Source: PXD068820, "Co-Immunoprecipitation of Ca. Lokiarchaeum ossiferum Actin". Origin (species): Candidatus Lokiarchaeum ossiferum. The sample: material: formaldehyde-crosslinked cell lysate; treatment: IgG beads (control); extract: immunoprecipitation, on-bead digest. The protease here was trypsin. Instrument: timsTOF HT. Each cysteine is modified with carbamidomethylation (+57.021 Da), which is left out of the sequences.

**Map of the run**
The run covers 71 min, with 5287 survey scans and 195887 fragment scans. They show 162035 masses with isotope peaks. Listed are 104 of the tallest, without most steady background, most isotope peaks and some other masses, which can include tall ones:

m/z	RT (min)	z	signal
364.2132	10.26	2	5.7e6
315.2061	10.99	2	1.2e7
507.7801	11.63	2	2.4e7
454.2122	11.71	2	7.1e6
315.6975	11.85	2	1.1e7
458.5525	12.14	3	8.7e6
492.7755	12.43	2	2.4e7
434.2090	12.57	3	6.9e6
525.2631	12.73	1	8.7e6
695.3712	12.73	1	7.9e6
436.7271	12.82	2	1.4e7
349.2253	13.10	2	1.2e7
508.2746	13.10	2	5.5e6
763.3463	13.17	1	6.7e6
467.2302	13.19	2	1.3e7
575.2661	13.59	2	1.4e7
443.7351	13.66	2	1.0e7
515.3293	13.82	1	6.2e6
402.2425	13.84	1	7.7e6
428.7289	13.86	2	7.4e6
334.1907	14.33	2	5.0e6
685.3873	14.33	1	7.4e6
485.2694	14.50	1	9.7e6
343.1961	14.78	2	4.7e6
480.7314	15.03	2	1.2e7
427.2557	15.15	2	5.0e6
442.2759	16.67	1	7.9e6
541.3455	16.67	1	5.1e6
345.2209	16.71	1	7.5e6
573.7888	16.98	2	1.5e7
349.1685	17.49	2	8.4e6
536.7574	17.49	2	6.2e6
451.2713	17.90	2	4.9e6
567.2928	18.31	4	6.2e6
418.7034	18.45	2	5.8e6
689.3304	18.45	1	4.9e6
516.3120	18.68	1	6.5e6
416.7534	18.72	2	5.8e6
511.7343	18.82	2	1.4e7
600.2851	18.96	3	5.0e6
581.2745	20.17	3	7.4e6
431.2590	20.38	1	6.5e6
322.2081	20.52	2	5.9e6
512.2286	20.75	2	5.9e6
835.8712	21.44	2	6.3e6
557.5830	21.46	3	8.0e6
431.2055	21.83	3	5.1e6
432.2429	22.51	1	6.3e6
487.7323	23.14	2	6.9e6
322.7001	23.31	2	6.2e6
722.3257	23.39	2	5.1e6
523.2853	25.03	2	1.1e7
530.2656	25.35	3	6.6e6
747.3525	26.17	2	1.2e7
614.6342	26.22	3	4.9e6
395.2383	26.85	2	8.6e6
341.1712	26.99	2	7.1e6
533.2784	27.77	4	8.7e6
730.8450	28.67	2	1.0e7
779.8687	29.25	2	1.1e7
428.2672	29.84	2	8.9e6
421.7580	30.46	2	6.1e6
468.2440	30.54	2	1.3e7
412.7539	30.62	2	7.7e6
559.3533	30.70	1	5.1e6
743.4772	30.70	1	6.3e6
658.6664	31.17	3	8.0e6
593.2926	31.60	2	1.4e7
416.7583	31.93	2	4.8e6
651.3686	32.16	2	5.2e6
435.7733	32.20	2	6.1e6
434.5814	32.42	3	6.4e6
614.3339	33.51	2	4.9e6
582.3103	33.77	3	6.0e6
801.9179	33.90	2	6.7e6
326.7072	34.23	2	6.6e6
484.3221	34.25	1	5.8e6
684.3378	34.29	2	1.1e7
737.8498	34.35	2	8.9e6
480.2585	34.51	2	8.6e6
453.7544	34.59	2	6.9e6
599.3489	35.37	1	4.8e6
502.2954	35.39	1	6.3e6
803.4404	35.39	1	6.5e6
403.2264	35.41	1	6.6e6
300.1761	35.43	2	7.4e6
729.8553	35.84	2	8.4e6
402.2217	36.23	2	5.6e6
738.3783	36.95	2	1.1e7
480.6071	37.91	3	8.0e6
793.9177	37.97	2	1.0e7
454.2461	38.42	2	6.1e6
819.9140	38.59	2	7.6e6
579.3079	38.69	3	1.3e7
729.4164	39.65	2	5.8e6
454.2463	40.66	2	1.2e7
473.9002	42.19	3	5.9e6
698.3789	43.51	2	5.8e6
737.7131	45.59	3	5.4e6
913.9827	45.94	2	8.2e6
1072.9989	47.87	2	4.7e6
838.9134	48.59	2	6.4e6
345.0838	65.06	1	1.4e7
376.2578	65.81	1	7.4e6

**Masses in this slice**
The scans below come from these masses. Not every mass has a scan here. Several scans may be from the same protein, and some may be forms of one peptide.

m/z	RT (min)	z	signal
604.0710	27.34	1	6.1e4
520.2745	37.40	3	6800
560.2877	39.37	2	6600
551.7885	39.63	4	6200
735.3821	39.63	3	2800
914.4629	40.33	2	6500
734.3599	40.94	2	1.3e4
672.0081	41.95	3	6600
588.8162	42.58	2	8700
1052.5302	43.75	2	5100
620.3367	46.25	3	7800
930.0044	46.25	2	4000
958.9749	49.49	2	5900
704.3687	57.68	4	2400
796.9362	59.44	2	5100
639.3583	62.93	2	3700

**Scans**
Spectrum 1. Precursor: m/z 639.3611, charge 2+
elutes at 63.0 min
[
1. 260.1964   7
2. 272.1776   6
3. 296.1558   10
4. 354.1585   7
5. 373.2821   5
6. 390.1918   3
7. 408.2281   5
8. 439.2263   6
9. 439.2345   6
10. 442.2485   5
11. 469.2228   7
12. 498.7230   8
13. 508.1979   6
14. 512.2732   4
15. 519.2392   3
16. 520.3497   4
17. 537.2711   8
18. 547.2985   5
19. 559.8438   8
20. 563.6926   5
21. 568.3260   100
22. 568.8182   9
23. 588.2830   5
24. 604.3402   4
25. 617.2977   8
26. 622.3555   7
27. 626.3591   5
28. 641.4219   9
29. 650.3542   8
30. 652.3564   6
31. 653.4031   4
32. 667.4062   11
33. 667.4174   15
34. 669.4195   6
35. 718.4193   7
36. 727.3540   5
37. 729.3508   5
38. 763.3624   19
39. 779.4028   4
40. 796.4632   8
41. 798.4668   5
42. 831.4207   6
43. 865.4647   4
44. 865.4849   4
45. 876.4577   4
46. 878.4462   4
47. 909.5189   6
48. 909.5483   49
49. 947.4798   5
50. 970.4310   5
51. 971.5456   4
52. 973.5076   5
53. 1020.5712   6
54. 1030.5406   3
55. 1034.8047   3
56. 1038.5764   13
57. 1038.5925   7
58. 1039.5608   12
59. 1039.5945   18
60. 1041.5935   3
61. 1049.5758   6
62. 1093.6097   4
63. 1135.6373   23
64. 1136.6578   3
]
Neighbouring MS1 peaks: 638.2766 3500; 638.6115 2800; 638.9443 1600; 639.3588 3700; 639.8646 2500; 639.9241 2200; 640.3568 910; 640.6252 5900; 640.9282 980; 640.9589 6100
Putative peptide: AAPELEFFLLK
Confidence: secure
From: Glutamine synthetase (NEF87_001353, A0ABY6HNH6)
Fragment annotation: y2 = 260.1964, y3 = 373.2821, internal FFL = 408.2281, y4 = 520.3497, internal LEFF = 537.2711, y9 2+ = 568.3260, y5 = 667.4174, y6 = 796.4632, y7 = 909.5483, y8-H2O = 1020.5712, y8 = 1038.5925, y9 = 1135.6373

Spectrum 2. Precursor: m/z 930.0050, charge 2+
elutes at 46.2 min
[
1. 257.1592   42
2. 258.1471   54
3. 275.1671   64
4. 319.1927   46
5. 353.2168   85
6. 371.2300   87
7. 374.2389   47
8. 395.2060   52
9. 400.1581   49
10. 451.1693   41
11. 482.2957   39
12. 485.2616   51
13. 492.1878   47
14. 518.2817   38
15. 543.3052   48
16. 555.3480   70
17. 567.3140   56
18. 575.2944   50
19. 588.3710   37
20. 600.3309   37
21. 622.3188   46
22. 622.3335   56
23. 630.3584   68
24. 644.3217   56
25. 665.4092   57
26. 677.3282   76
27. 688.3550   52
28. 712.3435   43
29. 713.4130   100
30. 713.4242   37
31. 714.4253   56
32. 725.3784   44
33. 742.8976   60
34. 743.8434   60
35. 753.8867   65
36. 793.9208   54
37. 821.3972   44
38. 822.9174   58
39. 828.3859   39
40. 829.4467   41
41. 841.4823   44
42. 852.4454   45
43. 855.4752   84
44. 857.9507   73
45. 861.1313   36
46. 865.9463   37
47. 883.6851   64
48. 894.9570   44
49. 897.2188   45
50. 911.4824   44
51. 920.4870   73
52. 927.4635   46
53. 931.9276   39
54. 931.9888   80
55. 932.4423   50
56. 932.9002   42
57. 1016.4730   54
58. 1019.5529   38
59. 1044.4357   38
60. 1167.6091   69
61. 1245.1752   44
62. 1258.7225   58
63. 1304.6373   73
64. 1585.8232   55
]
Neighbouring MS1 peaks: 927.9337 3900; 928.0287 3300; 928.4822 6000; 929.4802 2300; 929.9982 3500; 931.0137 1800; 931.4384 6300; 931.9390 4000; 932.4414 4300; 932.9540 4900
Putative peptide: GVTILAHYYQPLEVQK
Confidence: secure
From: Quinolinate synthase (NEF87_000739, A0ABY6HLR3)
Fragment annotation: y2-H2O = 257.1592, b3 = 258.1471, y2 = 275.1671, b4-H2O = 353.2168, b4 = 371.2300, y3 = 374.2389, b6 = 555.3480, internal PLEVQ = 567.3140, y9-H2O 2+ = 575.2944, b11 2+ = 622.3335, y10-NH3 2+ = 644.3217, y11 2+ = 688.3550, y6 = 713.4242, y7 = 841.4823, b8 = 855.4752, y9 = 1167.6091, y10 = 1304.6373

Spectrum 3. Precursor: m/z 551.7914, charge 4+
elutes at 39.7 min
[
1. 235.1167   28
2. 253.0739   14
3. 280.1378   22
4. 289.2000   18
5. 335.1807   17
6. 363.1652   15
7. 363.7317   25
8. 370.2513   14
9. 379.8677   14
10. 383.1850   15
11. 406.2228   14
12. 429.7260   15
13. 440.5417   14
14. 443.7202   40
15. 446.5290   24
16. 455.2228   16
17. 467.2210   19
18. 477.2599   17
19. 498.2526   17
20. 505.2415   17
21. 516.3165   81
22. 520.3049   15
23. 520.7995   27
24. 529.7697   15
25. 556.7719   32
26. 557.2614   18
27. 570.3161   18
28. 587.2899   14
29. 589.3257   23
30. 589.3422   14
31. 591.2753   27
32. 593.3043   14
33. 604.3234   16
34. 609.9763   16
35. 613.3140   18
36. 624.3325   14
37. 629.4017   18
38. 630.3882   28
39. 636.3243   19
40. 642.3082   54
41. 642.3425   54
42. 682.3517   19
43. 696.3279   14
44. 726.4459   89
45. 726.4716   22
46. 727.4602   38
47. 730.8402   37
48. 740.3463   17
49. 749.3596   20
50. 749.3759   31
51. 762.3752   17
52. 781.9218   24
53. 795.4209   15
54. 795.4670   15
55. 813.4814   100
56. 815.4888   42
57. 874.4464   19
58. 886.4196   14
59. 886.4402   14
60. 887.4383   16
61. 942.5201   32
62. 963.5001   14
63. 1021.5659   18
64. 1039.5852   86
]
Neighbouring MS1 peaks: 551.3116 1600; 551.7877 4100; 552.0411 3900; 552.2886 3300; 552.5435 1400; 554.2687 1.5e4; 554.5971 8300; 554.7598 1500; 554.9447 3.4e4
Putative peptide: AAHPGAHLLCHPESPIEVLR
Confidence: probable
From: Quinolinate synthase (NEF87_000739, A0ABY6HLR3)
Fragment annotation: internal HP = 235.1167, b3 = 280.1378, y6 2+ = 363.7317, y3-NH3 = 370.2513, y4 = 516.3165, internal PGAHLL = 589.3422, y5 = 629.4017, b7 = 642.3082, y17 3+ = 642.3425, b13 2+ = 696.3279, y6 = 726.4459, b14-H2O 2+ = 730.8402, y13 2+ = 781.9218, y7-H2O = 795.4670, y7 = 813.4814, y8 = 942.5201, y9-H2O = 1021.5659, y9 = 1039.5852

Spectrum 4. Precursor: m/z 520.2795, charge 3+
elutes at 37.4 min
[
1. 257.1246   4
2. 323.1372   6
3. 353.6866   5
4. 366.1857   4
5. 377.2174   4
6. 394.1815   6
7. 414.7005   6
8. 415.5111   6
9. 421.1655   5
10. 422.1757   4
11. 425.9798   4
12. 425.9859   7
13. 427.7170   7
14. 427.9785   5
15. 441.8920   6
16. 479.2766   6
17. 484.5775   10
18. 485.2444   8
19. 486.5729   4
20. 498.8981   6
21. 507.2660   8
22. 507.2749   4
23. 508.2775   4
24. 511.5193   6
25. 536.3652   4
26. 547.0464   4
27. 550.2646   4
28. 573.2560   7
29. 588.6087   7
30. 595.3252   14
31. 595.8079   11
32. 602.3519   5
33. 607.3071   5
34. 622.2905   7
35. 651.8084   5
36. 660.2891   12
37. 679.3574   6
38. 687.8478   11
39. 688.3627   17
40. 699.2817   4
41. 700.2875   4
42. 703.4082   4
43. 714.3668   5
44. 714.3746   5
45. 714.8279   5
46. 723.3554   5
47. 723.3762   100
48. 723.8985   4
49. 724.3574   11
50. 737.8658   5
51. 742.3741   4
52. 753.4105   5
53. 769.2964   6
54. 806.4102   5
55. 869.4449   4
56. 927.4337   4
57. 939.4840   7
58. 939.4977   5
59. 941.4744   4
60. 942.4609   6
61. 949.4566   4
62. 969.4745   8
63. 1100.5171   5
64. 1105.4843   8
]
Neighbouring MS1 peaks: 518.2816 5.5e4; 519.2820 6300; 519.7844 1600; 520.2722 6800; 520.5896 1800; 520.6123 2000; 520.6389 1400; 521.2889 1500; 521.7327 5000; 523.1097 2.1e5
Putative peptide: IAGQHIADYAATLSK
Confidence: secure
From: Large ribosomal subunit protein uL18 (rpl18, A0ABY6HXU5)
Fragment annotation: internal AGQ = 257.1246, y7 2+ = 377.2174, internal AGQH = 394.1815, b9 2+ = 485.2444, b5 = 507.2660, y11 2+ = 595.3252, b6-H2O = 602.3519, y13 2+ = 687.8478, y14-H2O 2+ = 714.3668, y14 2+ = 723.3762, y7 = 753.4105, b8 = 806.4102, y9 = 939.4840, b9 = 969.4745

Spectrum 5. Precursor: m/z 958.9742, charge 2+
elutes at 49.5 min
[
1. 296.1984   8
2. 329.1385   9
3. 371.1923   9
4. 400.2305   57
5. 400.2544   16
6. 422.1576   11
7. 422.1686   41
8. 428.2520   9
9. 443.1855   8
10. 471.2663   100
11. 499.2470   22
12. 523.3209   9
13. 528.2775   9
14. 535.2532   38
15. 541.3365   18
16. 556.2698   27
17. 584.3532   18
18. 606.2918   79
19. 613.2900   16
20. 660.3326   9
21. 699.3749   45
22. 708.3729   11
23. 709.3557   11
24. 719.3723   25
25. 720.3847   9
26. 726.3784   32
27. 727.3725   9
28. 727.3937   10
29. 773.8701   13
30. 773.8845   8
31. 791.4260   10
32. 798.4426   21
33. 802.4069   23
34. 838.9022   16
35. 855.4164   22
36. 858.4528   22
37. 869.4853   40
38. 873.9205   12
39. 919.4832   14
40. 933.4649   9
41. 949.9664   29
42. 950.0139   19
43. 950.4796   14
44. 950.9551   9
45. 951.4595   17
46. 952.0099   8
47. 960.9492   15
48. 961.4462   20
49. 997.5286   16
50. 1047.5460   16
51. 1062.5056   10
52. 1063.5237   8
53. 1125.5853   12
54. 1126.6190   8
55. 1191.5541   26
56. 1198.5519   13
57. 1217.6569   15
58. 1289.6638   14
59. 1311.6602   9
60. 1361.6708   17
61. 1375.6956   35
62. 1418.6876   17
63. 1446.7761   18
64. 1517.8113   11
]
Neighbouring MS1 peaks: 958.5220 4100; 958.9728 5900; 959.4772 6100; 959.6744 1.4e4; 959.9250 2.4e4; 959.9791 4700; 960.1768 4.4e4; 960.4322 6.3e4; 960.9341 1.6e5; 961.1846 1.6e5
Putative peptide: GIAEQGGLEEDVIALCDK
Confidence: secure
From: K(+)-insensitive pyrophosphate-energized proton pump (hppA, A0ABY6HLR5)
Fragment annotation: b4 = 371.1923, y3 = 422.1686, b5 = 499.2470, a6 = 528.2775, y4 = 535.2532, b6 = 556.2698, y5 = 606.2918, b7 = 613.2900, b8-H2O = 708.3729, b8-NH3 = 709.3557, y6 = 719.3723, b8 = 726.3784, y14 2+ = 773.8701, b9 = 855.4164, y16 2+ = 873.9205, y8 = 933.4649, parent-H2O 2+ = 949.9664, y9 = 1062.5056, y10 = 1191.5541, b12 = 1198.5519, y12 = 1361.6708, y13 = 1418.6876
Likely co-fragmented peptide: ISLGGISYQQAVDIAPQR [z=2] - y3 = 400.2305, b5 = 428.2520, y4 = 471.2663, y5 = 584.3532, y6 = 699.3749, b8 = 791.4260, y7 = 798.4426, y8 = 869.4853, b9 = 919.4832, b10 = 1047.5460, y12 = 1375.6956

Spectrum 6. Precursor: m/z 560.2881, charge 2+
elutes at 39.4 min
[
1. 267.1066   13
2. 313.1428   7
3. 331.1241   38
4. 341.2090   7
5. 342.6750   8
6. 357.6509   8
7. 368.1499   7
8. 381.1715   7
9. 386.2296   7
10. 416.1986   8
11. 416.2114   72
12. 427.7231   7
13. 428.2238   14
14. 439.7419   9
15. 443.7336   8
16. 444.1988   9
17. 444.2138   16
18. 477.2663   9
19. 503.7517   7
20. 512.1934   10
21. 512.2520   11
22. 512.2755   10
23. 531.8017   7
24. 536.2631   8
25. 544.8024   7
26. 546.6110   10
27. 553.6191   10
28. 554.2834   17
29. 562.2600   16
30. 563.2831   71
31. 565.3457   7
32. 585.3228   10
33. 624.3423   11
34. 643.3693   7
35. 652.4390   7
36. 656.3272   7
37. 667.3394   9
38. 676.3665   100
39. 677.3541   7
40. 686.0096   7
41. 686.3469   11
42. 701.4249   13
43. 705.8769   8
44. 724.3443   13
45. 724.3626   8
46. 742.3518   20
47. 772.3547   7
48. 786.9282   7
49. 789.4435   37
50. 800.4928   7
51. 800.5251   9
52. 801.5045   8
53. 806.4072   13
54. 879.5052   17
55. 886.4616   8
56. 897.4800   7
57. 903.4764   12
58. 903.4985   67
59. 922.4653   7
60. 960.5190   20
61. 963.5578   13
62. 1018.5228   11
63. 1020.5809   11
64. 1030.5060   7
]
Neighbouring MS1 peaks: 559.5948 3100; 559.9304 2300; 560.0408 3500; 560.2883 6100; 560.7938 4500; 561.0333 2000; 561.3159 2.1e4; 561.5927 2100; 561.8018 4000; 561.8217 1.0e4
Putative peptide: TDNILFGPDK
Confidence: secure
From: Quinolinate synthase (NEF87_000739, A0ABY6HLR3)
Fragment annotation: b3 = 331.1241, y7-H2O 2+ = 386.2296, y4 = 416.2114, y8-NH3 2+ = 443.7336, b4 = 444.2138, y5 = 563.2831, y6 = 676.3665, b6-H2O = 686.3469, y7 = 789.4435, y8-NH3 = 886.4616, y8 = 903.4985, y9 = 1018.5228

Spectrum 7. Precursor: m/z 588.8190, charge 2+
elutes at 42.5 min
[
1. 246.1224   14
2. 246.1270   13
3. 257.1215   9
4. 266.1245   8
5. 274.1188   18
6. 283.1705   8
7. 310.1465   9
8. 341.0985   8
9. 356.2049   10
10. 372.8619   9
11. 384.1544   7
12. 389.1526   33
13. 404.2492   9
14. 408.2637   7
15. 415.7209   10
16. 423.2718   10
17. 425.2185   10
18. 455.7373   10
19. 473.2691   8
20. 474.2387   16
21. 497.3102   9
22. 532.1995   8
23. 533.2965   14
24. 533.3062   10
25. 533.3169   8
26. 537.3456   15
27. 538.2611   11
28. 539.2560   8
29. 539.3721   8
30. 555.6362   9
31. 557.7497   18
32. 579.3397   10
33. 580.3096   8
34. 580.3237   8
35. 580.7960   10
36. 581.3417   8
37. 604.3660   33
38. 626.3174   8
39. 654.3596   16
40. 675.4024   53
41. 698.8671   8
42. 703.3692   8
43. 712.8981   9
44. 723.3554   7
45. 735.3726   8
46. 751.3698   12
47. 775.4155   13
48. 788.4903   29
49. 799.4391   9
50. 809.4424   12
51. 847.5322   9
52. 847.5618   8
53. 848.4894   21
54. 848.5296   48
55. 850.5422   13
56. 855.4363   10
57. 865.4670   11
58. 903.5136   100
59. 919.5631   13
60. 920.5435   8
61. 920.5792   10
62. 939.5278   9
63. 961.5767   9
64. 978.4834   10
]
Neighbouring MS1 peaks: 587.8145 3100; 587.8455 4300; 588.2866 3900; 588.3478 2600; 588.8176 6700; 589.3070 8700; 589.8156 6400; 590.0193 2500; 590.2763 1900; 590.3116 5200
Putative peptide: CIDIATVGSLK
Confidence: secure
From: K(+)-insensitive pyrophosphate-energized proton pump (hppA, A0ABY6HLR5)
Fragment annotation: a2 = 246.1270, b2 = 274.1188, b3 = 389.1526, y4 = 404.2492, parent-NH3 2+ = 580.3096, y6 = 604.3660, y7 = 675.4024, y8 = 788.4903, y9 = 903.5136

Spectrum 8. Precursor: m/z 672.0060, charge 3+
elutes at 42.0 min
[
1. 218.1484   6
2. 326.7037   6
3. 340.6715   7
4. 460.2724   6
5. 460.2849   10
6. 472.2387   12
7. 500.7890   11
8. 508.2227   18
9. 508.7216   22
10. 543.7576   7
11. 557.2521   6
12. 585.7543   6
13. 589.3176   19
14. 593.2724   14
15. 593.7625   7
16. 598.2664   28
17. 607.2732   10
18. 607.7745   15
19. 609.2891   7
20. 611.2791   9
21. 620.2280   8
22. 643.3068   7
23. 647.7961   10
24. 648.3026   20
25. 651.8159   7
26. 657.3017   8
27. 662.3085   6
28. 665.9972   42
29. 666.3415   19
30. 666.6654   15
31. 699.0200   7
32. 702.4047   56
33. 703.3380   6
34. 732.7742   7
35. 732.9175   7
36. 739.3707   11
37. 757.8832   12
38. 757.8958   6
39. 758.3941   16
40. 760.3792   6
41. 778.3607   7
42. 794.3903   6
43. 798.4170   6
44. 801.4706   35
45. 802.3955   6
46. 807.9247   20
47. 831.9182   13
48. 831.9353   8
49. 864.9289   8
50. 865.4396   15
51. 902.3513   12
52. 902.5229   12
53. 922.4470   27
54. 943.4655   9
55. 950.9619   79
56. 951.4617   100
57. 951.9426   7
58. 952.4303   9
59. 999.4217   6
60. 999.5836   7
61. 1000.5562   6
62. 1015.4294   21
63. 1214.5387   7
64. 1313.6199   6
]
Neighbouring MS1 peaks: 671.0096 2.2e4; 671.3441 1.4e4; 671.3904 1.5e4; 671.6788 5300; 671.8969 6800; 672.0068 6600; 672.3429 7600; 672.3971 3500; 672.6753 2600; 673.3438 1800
Putative peptide: LGDDVERDDPTVLELEAK
Confidence: secure
From: Aromatic amino acid beta-eliminating lyase/threonine aldolase domain-containing protein (NEF87_003467, A0ABY6HXV7)
Fragment annotation: y2 = 218.1484, y4 = 460.2724, b9 2+ = 508.2227, b9 2+ M+1 = 508.7216, y5 = 589.3176, b11-H2O 2+ = 598.2664, b11 2+ = 607.2732, b11 2+ M+1 = 607.7745, b6-H2O = 611.2791, b12-H2O 2+ = 647.7961, b12-NH3 2+ = 648.3026, parent-H2O 3+ = 665.9972, parent-NH3 3+ = 666.3415, y6 = 702.4047, y13 2+ = 757.8832, y14-H2O 2+ = 798.4170, y7 = 801.4706, y15 2+ = 864.9289, y8 = 902.5229, y16 2+ = 922.4470, y17 2+ = 950.9619, y17 2+ M+1 = 951.4617, y9 = 999.5836, b9 = 1015.4294

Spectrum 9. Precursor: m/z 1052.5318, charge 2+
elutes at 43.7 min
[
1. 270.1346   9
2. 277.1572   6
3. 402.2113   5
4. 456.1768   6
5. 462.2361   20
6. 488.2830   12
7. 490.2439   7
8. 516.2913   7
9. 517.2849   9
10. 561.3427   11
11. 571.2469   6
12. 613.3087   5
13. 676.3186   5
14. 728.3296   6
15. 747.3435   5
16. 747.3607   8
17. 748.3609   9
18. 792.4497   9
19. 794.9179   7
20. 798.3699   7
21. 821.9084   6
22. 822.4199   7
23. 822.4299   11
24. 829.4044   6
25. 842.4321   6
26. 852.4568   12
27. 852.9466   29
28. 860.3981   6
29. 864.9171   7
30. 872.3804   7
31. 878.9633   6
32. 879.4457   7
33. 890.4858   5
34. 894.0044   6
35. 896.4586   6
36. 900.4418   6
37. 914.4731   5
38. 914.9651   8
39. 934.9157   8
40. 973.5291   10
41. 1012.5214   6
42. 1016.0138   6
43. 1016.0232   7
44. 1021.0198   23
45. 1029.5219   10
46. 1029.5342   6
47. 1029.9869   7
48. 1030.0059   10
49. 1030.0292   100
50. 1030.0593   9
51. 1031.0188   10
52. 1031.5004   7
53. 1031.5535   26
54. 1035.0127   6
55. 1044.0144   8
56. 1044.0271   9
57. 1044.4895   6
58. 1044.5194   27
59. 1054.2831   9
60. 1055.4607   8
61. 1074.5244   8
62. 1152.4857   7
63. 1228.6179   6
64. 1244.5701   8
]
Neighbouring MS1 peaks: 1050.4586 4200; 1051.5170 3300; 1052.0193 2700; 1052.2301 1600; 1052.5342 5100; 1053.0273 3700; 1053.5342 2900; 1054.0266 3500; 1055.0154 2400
Putative peptide: YLANPNSSQVGILACGVQGR
Confidence: probable
From: Alanine dehydrogenase (NEF87_000649, A0ABY6HLI1)
Fragment annotation: b2 = 277.1572, b4 = 462.2361, y5 = 516.2913, y6 = 676.3186, y7 = 747.3607, y18 2+ = 914.4731, y9 = 973.5291, parent-NH3 2+ = 1044.0144, b10 = 1074.5244

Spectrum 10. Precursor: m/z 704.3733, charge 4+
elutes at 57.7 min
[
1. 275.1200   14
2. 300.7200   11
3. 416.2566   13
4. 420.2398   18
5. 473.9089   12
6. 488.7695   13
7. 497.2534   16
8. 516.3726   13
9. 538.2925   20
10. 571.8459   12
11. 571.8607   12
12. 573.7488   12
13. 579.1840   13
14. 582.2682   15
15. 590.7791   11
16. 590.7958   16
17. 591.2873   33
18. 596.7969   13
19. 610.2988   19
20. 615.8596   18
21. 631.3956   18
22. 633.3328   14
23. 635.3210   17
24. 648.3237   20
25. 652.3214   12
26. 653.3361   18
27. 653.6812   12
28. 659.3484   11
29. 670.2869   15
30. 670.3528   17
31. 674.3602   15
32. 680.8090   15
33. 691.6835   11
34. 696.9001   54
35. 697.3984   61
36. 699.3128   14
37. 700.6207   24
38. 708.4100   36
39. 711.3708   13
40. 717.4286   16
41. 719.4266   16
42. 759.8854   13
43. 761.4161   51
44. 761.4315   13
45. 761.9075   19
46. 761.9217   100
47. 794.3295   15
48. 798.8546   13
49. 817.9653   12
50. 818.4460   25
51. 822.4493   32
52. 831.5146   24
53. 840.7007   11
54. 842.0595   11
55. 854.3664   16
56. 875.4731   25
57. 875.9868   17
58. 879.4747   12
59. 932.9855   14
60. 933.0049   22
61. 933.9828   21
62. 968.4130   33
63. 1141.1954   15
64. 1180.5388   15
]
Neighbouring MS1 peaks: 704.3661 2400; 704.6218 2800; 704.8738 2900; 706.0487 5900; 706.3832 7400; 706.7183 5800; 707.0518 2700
Putative peptide: IVTHSGINQDDIEYSAQIISDVIRK
Confidence: probable
From: Aromatic amino acid beta-eliminating lyase/threonine aldolase domain-containing protein (NEF87_003467, A0ABY6HXV7)
Fragment annotation: b5 = 538.2925, y10 2+ = 571.8459, b11-NH3 2+ = 582.2682, b11 2+ = 590.7791, y12 2+ = 696.9001, y12 2+ M+1 = 697.3984, b7 = 708.4100, y6 = 717.4286, y13 2+ = 761.4161, y14 2+ = 817.9653, b8 = 822.4493, y15 2+ = 875.4731, y16 2+ = 932.9855, b11 = 1180.5388

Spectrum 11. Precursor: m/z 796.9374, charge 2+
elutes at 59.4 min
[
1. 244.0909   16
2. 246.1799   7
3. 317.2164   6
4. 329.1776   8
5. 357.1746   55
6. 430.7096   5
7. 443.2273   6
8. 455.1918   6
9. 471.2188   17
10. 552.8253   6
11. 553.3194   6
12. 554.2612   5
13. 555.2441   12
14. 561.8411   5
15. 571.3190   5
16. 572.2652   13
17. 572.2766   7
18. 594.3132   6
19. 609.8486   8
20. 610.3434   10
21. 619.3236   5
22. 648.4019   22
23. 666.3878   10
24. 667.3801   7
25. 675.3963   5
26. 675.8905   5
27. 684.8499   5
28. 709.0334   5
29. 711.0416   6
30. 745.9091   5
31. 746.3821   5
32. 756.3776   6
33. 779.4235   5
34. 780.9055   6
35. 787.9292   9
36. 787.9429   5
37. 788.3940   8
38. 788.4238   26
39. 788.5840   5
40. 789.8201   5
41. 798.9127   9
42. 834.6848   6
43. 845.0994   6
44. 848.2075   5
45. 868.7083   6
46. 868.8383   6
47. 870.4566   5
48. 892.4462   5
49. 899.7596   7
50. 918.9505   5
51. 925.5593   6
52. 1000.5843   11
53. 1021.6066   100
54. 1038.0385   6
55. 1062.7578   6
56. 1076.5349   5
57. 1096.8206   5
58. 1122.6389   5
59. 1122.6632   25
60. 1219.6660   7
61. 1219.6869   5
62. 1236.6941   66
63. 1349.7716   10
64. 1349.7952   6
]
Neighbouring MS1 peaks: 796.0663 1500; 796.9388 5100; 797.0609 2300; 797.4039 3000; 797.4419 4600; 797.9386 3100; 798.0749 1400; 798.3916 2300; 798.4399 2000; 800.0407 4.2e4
Putative peptide: NEINTPYILFAAVK
Confidence: secure
From: Quinolinate synthase (NEF87_000739, A0ABY6HLR3)
Fragment annotation: b2 = 244.0909, y2 = 246.1799, y3 = 317.2164, a3 = 329.1776, b3 = 357.1746, b4 = 471.2188, y10-H2O 2+ = 552.8253, y10-NH3 2+ = 553.3194, b5-H2O = 554.2612, b5-NH3 = 555.2441, b5 = 572.2652, y11-H2O 2+ = 609.8486, y11-NH3 2+ = 610.3434, y6 = 648.4019, y12-H2O 2+ = 666.3878, y12 2+ = 675.3963, parent-H2O 2+ = 787.9292, parent-NH3 2+ = 788.4238, y9 = 1021.6066, y10 = 1122.6632, y11-NH3 = 1219.6660, y11 = 1236.6941, y12 = 1349.7716

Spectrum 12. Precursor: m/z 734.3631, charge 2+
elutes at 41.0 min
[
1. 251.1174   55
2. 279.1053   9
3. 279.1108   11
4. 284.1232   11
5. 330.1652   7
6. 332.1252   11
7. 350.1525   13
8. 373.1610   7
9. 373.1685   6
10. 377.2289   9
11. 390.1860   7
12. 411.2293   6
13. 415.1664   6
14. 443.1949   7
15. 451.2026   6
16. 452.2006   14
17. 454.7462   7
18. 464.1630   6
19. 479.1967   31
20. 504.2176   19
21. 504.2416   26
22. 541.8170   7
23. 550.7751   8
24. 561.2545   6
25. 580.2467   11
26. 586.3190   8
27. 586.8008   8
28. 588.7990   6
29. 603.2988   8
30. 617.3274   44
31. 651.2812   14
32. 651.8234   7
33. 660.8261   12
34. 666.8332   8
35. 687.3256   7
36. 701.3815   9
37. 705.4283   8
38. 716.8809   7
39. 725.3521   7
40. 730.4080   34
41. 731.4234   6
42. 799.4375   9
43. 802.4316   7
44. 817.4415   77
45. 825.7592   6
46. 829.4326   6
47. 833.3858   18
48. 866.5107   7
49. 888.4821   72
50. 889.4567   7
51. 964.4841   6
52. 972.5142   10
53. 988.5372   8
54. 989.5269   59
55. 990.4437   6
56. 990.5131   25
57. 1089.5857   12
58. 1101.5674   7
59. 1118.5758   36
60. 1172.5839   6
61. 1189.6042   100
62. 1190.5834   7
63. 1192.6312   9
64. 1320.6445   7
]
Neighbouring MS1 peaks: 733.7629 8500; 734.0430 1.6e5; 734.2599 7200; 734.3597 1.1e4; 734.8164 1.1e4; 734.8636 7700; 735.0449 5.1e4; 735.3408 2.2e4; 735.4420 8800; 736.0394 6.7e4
Putative peptide: FMAETASILNQDK
Confidence: secure
From: Quinolinate synthase (NEF87_000739, A0ABY6HLR3)
Fragment annotation: a2 = 251.1174, internal MAE = 332.1252, b3 = 350.1525, y3-NH3 = 373.1685, a4 = 451.2026, b4 = 479.1967, y4 = 504.2416, y10-H2O 2+ = 550.7751, b5 = 580.2467, y11-NH3 2+ = 586.8008, y5 = 617.3274, b6 = 651.2812, y12-H2O 2+ = 651.8234, y12 2+ = 660.8261, parent-H2O 2+ = 725.3521, y6 = 730.4080, y7-H2O = 799.4375, y7 = 817.4415, b8-H2O = 833.3858, y8 = 888.4821, b9 = 964.4841, y9-NH3 = 972.5142, y9 = 989.5269, y10 = 1118.5758, y11-NH3 = 1172.5839, y11 = 1189.6042, y12 = 1320.6445

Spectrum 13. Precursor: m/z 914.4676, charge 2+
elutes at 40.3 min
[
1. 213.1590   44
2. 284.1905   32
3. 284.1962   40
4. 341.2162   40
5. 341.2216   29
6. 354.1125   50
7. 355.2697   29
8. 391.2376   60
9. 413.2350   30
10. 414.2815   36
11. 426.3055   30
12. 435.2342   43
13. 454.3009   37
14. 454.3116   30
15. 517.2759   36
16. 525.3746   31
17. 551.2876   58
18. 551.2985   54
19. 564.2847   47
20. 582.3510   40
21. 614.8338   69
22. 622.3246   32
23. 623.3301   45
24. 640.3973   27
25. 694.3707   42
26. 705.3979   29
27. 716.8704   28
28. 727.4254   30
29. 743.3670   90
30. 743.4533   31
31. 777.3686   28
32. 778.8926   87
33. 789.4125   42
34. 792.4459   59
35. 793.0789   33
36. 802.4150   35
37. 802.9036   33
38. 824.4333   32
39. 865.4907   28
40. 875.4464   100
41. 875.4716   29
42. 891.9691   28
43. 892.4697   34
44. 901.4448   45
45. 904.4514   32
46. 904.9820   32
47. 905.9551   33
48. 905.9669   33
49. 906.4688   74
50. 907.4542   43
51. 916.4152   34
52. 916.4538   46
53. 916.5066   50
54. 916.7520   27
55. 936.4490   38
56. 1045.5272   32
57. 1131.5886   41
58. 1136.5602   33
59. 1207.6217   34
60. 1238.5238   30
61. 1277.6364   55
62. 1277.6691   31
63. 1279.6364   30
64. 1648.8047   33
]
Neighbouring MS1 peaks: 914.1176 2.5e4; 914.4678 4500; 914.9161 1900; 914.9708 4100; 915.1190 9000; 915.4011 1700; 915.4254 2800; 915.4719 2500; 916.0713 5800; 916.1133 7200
Putative peptide: GTLAHAAAVTGDTVGDPFK
Confidence: probable
From: K(+)-insensitive pyrophosphate-energized proton pump (hppA, A0ABY6HLR5)
Fragment annotation: y3 = 391.2376, b6 = 551.2985, b7 = 622.3246, y15 2+ = 743.3670, y16 2+ = 778.8926, b9 = 792.4459, b10-H2O = 875.4716, parent-NH3 2+ = 905.9551, y13 = 1277.6364

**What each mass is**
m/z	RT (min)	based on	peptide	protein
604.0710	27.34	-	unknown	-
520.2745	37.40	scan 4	IAGQHIADYAATLSK	rpl18
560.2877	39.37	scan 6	TDNILFGPDK	Quinolinate synthase (A0ABY6HLR3)
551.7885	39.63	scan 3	AAHPGAHLLCHPESPIEVLR	Quinolinate synthase (A0ABY6HLR3)
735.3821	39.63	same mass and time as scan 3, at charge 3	AAHPGAHLLCHPESPIEVLR	Quinolinate synthase (A0ABY6HLR3)
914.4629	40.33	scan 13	GTLAHAAAVTGDTVGDPFK	hppA
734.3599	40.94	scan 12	FMAETASILNQDK	Quinolinate synthase (A0ABY6HLR3)
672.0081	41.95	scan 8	LGDDVERDDPTVLELEAK	Aromatic amino acid beta-eliminating lyase/threonine aldolase domain-containing protein (A0ABY6HXV7)
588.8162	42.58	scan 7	CIDIATVGSLK	hppA
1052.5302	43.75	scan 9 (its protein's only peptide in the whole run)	YLANPNSSQVGILACGVQGR	Alanine dehydrogenase (A0ABY6HLI1) (rests on one peptide)
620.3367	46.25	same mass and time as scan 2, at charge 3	GVTILAHYYQPLEVQK	Quinolinate synthase (A0ABY6HLR3)
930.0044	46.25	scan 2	GVTILAHYYQPLEVQK	Quinolinate synthase (A0ABY6HLR3)
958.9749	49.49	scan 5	GIAEQGGLEEDVIALCDK	hppA
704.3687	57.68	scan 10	IVTHSGINQDDIEYSAQIISDVIRK	Aromatic amino acid beta-eliminating lyase/threonine aldolase domain-containing protein (A0ABY6HXV7)
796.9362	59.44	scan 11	NEINTPYILFAAVK	Quinolinate synthase (A0ABY6HLR3)
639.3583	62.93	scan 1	AAPELEFFLLK	Glutamine synthetase (A0ABY6HNH6)

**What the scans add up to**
- Scans 2, 3, 6, 11 and 12: 5 peptides of Quinolinate synthase (NEF87_000739, A0ABY6HLR3). These scans cover residues 15-30, 47-73, 143-152 and 191-210 of its 313 residues.
- Scans 5, 7 and 13: 3 peptides of K(+)-insensitive pyrophosphate-energized proton pump (hppA, A0ABY6HLR5). These scans cover residues 456-473, 583-593 and 659-677 of its 719 residues.
- Scans 8 and 10: 2 peptides of Aromatic amino acid beta-eliminating lyase/threonine aldolase domain-containing protein (NEF87_003467, A0ABY6HXV7). These scans cover residues 30-47 and 322-346 of its 349 residues.